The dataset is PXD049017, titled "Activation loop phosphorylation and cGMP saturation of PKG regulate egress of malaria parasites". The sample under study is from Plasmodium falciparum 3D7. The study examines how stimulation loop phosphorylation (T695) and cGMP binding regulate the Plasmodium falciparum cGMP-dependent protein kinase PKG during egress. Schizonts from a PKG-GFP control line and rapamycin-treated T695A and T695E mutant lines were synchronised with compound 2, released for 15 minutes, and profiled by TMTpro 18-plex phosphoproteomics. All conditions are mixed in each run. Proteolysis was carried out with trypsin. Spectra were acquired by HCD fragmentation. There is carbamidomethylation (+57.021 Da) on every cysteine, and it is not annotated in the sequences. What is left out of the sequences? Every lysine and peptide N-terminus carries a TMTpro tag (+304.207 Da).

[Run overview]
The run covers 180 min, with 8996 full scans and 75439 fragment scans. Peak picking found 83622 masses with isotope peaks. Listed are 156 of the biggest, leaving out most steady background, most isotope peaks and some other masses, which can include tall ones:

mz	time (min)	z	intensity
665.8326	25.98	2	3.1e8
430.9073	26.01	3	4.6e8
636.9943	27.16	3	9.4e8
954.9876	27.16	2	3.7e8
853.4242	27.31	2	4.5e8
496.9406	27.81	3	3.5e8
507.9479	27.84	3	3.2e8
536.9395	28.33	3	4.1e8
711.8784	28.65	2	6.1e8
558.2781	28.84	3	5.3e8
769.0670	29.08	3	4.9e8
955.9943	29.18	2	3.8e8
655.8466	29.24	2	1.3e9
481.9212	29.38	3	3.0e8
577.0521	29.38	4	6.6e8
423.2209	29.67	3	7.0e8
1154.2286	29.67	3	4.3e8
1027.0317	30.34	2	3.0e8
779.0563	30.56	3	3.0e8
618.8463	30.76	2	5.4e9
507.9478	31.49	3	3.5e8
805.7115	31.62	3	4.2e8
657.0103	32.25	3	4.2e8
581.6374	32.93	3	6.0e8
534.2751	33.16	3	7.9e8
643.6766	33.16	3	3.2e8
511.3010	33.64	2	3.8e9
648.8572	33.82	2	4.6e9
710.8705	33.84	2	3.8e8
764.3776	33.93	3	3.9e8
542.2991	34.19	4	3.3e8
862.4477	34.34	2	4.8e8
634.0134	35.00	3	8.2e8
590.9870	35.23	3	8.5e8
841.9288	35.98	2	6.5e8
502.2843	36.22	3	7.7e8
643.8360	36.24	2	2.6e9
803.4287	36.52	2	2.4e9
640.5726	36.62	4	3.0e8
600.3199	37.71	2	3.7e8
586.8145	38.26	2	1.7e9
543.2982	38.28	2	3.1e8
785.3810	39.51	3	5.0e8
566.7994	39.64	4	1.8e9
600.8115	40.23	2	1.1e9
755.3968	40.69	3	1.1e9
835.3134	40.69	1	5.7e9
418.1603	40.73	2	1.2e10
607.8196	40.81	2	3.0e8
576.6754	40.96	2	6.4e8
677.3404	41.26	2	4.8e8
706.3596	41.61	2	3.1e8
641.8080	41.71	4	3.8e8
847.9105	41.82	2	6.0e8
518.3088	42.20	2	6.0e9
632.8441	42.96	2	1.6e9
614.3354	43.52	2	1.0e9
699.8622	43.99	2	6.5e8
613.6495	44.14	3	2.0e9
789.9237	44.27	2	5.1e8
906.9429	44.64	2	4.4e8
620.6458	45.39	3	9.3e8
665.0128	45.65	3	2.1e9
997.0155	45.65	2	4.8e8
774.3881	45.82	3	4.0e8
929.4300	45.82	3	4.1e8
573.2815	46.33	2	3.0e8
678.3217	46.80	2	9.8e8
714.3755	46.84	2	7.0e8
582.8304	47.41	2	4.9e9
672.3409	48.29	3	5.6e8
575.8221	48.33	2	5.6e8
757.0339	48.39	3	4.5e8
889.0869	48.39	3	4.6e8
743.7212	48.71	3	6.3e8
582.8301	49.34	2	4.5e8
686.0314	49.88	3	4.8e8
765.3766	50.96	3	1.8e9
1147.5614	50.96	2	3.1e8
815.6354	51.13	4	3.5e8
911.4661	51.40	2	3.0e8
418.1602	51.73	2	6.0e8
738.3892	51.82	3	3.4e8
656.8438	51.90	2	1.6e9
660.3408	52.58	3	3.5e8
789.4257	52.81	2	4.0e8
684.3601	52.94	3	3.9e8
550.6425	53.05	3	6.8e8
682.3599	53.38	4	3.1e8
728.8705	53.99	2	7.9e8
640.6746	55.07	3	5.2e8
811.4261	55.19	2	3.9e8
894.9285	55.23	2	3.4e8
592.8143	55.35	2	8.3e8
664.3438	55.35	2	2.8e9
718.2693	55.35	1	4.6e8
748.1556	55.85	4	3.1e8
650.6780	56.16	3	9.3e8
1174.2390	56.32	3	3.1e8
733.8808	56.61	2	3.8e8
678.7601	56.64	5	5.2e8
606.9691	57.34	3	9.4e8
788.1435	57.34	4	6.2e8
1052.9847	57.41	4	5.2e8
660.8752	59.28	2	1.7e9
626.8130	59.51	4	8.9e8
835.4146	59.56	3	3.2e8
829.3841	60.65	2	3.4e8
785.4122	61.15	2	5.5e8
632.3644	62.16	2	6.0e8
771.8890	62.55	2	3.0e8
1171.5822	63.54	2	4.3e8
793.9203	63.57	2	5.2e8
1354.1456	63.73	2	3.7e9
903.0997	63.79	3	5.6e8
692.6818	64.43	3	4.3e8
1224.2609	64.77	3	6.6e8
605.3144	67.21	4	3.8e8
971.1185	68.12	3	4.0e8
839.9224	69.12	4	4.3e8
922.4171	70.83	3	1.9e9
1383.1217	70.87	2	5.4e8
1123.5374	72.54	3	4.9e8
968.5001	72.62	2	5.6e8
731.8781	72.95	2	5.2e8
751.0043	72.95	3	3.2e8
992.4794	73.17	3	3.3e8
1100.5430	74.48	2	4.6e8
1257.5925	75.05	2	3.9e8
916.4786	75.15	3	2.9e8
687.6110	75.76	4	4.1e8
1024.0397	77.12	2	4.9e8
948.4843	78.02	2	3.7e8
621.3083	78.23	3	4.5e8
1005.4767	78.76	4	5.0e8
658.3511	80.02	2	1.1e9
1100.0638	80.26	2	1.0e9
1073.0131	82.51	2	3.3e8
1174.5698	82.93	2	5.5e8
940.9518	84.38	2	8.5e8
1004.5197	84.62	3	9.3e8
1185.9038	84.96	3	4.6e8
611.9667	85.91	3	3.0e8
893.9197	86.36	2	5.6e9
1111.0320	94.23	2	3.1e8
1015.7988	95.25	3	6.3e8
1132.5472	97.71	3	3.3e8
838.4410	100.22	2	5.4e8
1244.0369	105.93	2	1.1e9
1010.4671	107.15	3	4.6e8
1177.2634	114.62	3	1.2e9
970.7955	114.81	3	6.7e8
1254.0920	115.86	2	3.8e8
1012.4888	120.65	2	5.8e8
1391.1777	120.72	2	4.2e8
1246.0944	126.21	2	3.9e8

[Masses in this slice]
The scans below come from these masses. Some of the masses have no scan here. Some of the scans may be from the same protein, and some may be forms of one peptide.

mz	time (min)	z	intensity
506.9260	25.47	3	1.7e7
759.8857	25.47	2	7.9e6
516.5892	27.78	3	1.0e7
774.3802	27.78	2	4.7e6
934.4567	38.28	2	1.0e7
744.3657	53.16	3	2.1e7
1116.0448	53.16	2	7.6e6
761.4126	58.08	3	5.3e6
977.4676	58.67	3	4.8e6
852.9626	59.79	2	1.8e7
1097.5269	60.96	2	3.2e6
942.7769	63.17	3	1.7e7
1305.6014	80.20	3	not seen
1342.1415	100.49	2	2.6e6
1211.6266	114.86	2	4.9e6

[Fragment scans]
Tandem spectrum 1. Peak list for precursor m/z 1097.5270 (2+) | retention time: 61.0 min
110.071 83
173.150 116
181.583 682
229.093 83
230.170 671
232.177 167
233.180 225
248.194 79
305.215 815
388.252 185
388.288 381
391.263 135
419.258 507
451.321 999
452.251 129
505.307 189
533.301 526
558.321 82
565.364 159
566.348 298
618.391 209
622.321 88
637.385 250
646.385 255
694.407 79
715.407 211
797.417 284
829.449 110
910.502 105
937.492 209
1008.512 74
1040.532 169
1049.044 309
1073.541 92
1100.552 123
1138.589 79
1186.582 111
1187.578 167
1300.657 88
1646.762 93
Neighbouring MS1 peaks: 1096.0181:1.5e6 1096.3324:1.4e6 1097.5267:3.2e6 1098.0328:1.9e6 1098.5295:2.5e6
Fragment annotation:
mz,ion
229.093,int. NN
305.215,tag ion
391.263,a1
419.258,b1
451.321,y1
505.307,a2
533.301,b2
566.348,y2
618.391,a3
637.385,y3
646.385,b3
715.407,b4-H3PO4
797.417,y4
829.449,b5-H3PO4
910.502,y5
1138.589,y7
1186.582,b8-H3PO4
Shortlist:
- NNLS(ph)NENNLCADK (high, 99%)

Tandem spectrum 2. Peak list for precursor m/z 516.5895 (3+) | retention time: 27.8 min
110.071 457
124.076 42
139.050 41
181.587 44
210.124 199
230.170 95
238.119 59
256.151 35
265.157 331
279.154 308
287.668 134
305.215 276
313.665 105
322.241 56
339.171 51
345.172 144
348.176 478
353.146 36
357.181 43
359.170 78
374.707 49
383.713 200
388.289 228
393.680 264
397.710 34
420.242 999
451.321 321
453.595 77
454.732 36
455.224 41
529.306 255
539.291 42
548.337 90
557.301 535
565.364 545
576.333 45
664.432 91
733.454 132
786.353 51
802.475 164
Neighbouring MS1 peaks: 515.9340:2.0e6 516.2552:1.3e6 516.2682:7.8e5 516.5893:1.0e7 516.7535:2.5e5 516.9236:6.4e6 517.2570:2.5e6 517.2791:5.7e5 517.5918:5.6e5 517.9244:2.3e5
Fragment annotation:
mz,ion
110.071,immonium H
279.154,b2^2
305.215,tag ion
359.170,b3^2
393.680,b4-H3PO4^2
420.242,b1
451.321,y1
529.306,a2
539.291,b2-H2O
548.337,y2-NH3
557.301,b2
565.364,y2
664.432,y3
733.454,y4-H3PO4
786.353,b4-H3PO4
Shortlist:
- DHCS(ph)VNK (high, 99%)

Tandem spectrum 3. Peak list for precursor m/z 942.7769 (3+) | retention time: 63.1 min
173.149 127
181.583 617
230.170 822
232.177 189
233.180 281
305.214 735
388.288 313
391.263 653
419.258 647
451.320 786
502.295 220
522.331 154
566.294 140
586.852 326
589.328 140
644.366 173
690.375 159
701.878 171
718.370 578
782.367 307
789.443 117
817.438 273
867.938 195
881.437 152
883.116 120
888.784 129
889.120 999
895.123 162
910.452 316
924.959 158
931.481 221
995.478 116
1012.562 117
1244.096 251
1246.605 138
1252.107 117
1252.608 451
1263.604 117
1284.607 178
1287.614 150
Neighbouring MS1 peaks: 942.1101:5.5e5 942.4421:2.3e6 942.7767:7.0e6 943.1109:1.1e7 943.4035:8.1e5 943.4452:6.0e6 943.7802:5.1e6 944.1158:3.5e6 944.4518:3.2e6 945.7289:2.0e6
Fragment annotation:
mz,ion
305.214,tag ion
391.263,a1
419.258,b1
451.320,y1
502.295,b2-CH4SO
522.331,y3^2
566.294,b2
586.852,y4^2
589.328,b3-CH4SO
644.366,y5^2
701.878,y6^2
718.370,b4-CH4SO
782.367,b4
817.438,b5-CH4SO
881.437,b5
931.481,b6-CH4SO
995.478,b6
Shortlist:
- NM(ox)SEVNFS(ph)DDDECKK (high, 99%)

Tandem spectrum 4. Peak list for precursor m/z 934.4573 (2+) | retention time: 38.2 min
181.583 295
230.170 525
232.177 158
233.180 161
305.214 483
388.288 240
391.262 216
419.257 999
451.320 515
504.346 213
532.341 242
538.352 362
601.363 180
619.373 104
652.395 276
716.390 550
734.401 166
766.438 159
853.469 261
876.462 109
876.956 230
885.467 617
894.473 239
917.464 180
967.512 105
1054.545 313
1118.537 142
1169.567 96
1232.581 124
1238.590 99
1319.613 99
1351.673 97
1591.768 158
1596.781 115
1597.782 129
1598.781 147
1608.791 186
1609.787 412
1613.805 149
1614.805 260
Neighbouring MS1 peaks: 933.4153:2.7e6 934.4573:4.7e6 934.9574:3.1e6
Fragment annotation:
mz,ion
305.214,tag ion
391.262,a1
419.257,b1
451.320,y1
504.346,a2
532.341,b2
538.352,y2
601.363,b3-H3PO4
652.395,y3
716.390,b4-H3PO4
766.438,y4
853.469,y5
885.467,precursor-H3PO4^2
917.464,b6-H3PO4
967.512,y6
1054.545,y7
1118.537,b8-H3PO4
1169.567,y8
1232.581,b9-H3PO4
1238.590,y9-H3PO4
1319.613,b10-H3PO4
1351.673,y10-H3PO4
Shortlist:
- NLS(ph)DSNSNNSK (medium, 70%)
- NLSDS(ph)NSNNSK (very low, 30%)

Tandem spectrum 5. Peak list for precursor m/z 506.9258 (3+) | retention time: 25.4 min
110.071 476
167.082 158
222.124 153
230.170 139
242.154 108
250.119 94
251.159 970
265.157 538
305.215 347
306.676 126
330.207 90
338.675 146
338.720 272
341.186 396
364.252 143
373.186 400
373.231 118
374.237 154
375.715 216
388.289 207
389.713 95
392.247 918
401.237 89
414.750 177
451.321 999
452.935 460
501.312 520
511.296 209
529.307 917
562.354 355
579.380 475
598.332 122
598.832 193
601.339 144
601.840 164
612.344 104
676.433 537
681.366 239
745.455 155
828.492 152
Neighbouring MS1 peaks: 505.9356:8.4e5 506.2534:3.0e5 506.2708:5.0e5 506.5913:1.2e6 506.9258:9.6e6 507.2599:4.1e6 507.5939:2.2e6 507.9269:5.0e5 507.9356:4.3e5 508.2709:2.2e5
Fragment annotation:
mz,ion
110.071,immonium H
265.157,b2^2
305.215,tag ion
330.207,y3-NH3^2
338.675,b3^2
338.720,y3^2
364.252,a1
373.186,b4-H3PO4^2
373.231,y4-H3PO4^2
392.247,b1
451.321,y1
501.312,a2
511.296,b2-H2O
529.307,b2
562.354,y2-NH3
579.380,y2
612.344,b3-CH4SO
676.433,y3
745.455,y4-H3PO4
Shortlist:
- SHM(ox)S(ph)PQK (high, 99%)

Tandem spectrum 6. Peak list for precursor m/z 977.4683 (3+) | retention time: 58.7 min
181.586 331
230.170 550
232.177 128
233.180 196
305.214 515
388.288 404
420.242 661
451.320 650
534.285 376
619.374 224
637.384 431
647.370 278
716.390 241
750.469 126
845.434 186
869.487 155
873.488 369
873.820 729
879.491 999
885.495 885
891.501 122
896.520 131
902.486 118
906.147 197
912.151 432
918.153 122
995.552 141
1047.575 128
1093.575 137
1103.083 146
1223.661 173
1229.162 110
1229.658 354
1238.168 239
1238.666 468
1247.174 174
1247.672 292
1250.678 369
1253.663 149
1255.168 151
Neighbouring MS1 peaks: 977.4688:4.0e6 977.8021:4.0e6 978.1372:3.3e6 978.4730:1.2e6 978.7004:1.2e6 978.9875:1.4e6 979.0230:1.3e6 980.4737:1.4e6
Fragment annotation:
mz,ion
305.214,tag ion
420.242,b1
451.320,y1
534.285,b2
619.374,a3
637.384,y3
647.370,b3
716.390,b4-H3PO4
750.469,y4
845.434,b5-H3PO4
1047.575,y7-H3PO4
Shortlist:
- DNIS(ph)ESS(ph)KRS(ph)NNIGEK (low, 40%)
- DNIS(ph)ES(ph)SKRS(ph)NNIGEK (very low, 25%)
- DNIS(ph)ES(ph)S(ph)KRSNNIGEK (very low, 15%)
- DNISES(ph)S(ph)KRS(ph)NNIGEK (very low, 15%)

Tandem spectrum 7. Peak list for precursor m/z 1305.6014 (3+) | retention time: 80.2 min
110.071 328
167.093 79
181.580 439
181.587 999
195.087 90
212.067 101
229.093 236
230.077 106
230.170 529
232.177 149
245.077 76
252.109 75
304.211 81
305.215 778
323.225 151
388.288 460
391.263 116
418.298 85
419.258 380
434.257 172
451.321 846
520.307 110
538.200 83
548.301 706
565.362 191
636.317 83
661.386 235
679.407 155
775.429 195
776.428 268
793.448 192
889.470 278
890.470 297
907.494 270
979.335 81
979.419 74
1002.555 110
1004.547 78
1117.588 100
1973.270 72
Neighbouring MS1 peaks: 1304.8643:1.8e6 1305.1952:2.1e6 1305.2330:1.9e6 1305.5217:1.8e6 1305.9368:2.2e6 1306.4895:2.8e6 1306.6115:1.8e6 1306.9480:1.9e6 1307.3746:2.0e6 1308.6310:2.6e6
Fragment annotation:
mz,ion
110.071,immonium H
167.093,int. GH-CO
195.087,int. GH
229.093,int. NN
230.077,int. DN
305.215,tag ion
391.263,a1
419.258,b1
451.321,y1
520.307,a2
548.301,b2
565.362,y2
661.386,b3
679.407,y3
775.429,b4
776.428,y4-NH3
793.448,y4
889.470,b5
890.470,y5-NH3
907.494,y5
1002.555,b6
1117.588,b7
Shortlist:
- NEINNLDS(ph)FQIGHDNNNNNDNNINNNNK (fairly high, 90%)

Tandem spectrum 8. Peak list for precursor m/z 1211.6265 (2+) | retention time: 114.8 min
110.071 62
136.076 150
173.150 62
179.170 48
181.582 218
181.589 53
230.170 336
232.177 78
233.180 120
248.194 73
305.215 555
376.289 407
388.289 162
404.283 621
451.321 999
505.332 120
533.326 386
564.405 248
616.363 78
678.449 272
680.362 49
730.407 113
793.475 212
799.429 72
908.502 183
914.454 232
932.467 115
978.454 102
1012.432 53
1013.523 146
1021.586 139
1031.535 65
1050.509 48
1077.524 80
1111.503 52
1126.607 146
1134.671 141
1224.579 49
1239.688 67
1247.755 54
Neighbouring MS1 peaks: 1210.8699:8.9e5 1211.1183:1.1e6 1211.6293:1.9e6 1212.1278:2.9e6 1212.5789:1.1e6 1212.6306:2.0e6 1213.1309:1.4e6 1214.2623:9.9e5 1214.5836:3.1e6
Fragment annotation:
mz,ion
305.215,tag ion
376.289,a1
404.283,b1
451.321,y1
505.332,a2
533.326,b2
564.405,y2
616.363,b3-CH4SO
678.449,y3
680.362,b3
730.407,b4-CH4SO
793.475,y4
908.502,y5
978.454,b6-H3PO4
1012.432,b6-CH4SO
1021.586,y6
1077.524,b7-H3PO4
1111.503,b7-CH4SO
1134.671,y7
1224.579,b8-CH4SO
1247.755,y8
Shortlist:
- VEM(ox)NS(ph)DVILLDDNIK (high, 99%)

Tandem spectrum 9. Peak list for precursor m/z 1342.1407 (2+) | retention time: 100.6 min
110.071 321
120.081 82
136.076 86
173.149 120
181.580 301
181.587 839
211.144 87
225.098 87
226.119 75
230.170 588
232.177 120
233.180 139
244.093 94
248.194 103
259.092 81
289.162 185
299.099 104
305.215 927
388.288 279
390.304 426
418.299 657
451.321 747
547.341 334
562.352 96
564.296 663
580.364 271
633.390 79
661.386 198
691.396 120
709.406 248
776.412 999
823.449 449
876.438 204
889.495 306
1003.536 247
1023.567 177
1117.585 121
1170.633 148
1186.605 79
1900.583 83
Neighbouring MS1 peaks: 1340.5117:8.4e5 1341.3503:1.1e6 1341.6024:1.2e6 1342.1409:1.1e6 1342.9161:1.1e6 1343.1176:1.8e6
Fragment annotation:
mz,ion
120.081,immonium F
244.093,int. EN
259.092,int. EE
305.215,tag ion
390.304,a1
418.299,b1
451.321,y1
547.341,b2
562.352,y2-H2O
580.364,y2
633.390,a3
661.386,b3
691.396,y3-H2O
709.406,y3
776.412,b4
823.449,y4
889.495,b5
1003.536,b6
1023.567,y6
1117.585,b7
1170.633,y7
1186.605,b8-H3PO4
Shortlist:
- LENDLNNS(ph)NDFSINEEK (high, 99%)

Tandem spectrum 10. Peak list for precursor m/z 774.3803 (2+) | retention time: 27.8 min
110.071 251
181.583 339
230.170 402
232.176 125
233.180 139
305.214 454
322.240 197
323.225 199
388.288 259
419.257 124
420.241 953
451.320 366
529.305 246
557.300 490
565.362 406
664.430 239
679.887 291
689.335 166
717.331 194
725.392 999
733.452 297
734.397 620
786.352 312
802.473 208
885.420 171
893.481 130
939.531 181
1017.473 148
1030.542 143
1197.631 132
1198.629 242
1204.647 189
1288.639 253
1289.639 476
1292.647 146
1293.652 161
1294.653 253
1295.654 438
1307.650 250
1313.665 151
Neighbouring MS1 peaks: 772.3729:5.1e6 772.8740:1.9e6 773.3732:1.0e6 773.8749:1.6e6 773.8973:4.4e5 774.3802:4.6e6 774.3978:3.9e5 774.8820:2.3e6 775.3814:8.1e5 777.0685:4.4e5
The same neutral mass as scan 2, at another charge and at about the same time. Recurring here: that scan's b1, b2, y1, y2 and y3.
Fragment annotation:
mz,ion
110.071,immonium H
305.214,tag ion
420.241,b1
451.320,y1
529.305,a2
557.300,b2
565.362,y2
664.430,y3
689.335,a3
717.331,b3
725.392,precursor-H3PO4^2
733.452,y4-H3PO4
786.352,b4-H3PO4
885.420,b5-H3PO4
893.481,y5-H3PO4
1030.542,y6-H3PO4
Shortlist:
- DHCS(ph)VNK (high, 99%)

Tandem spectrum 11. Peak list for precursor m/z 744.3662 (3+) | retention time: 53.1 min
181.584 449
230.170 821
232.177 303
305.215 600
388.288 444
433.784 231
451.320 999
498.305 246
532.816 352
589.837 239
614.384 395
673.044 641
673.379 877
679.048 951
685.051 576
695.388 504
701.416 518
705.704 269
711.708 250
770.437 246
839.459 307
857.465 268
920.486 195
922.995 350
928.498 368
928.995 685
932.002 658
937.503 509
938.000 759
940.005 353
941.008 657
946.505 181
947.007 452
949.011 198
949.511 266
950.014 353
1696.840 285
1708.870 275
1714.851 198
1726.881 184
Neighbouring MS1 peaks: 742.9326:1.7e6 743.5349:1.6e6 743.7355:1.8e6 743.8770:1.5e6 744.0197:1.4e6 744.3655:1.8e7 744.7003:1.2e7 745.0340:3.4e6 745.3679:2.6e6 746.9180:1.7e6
Fragment annotation:
mz,ion
305.215,tag ion
433.784,b2^2
451.320,y1
498.305,b3^2
532.816,b4-H3PO4^2
589.837,b5-H3PO4^2
614.384,y2
701.416,y3
711.708,precursor-H3PO4^3
770.437,y4-H3PO4
857.465,y5-H3PO4
Shortlist:
- KEES(ph)NSS(ph)SYK (fairly high, 85%)
- KEES(ph)NS(ph)SSYK (very low, 10%)

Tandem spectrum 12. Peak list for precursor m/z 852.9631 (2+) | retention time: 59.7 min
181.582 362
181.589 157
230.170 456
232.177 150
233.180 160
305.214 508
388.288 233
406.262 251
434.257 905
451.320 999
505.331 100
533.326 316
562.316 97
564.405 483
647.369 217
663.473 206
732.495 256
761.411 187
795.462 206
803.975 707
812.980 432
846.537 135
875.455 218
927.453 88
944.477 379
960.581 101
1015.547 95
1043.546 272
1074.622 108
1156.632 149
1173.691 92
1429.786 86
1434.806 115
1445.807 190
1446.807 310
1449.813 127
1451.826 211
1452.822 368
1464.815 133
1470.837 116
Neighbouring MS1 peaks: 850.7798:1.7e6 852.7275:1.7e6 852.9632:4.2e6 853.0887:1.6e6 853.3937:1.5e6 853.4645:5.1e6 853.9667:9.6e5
Fragment annotation:
mz,ion
305.214,tag ion
406.262,a1
434.257,b1
451.320,y1
505.331,a2
533.326,b2
564.405,y2
647.369,b3
663.473,y3
732.495,y4-H3PO4
761.411,b4
803.975,precursor-H3PO4^2
846.537,y5-H3PO4
875.455,b5
944.477,b6-H3PO4
960.581,y6-H3PO4
1043.546,b7-H3PO4
1074.622,y7-H3PO4
1156.632,b8-H3PO4
1173.691,y8-H3PO4
Shortlist:
- EVNNNS(ph)VLK (high, 99%)

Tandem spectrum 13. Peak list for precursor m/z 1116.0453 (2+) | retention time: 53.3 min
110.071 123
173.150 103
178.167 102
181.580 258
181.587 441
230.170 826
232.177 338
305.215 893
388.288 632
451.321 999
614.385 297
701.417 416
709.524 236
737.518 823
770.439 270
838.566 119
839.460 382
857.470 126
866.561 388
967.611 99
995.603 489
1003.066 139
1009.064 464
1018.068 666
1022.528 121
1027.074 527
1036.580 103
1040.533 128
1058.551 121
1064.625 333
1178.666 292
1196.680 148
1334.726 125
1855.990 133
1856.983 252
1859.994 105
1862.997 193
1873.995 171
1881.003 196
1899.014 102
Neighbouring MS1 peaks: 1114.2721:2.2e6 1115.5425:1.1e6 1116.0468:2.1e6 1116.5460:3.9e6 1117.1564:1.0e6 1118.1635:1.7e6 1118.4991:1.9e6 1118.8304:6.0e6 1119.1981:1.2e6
The same neutral mass as scan 11, at another charge and at about the same time. Recurring here: scan 11's y1, y2 and y3.
Fragment annotation:
mz,ion
305.215,tag ion
451.321,y1
614.385,y2
701.417,y3
709.524,a1
737.518,b1
770.439,y4-H3PO4
838.566,a2
857.470,y5-H3PO4
866.561,b2
967.611,a3
995.603,b3
1064.625,b4-H3PO4
1178.666,b5-H3PO4
Shortlist:
- KEES(ph)NSS(ph)SYK (medium, 65%)
- KEESNS(ph)S(ph)SYK (very low, 30%)

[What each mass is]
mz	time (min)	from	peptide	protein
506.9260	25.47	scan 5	SHM(ox)S(ph)PQK	SET1
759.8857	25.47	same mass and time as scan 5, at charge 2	SHM(ox)S(ph)PQK	SET1
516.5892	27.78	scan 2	DHCS(ph)VNK	SET1
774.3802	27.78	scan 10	DHCS(ph)VNK	SET1
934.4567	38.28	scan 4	NLS(ph)DSNSNNSK (site uncertain)	SET1
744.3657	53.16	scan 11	KEES(ph)NSS(ph)SYK (site uncertain)	SET1
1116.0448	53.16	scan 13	KEES(ph)NSS(ph)SYK (site uncertain)	SET1
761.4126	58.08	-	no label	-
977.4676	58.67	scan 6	DNIS(ph)ESS(ph)KRS(ph)NNIGEK (site uncertain)	SET1
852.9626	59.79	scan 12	EVNNNS(ph)VLK	SET1
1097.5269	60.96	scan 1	NNLS(ph)NENNLCADK	SET1
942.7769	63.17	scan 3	NM(ox)SEVNFS(ph)DDDECKK	SET1
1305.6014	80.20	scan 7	NEINNLDS(ph)FQIGHDNNNNNDNNINNNNK	SET1
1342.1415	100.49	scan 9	LENDLNNS(ph)NDFSINEEK	SET1
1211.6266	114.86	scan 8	VEM(ox)NS(ph)DVILLDDNIK	SET1

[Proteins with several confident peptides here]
- Scans 1, 2, 3, 4, 5, 6, 7, 8, 9, 10, 11, 12 and 13: 11 peptides of Putative histone-lysine N-methyltransferase 1 (SET1, C6KTD2). These scans cover residues 27-36, 728-742, 746-761, 865-875, 1294-1306, 1940-1967, 2745-2761, 2925-2946, 3016-3024 and 3087-3093 of its 6753 residues.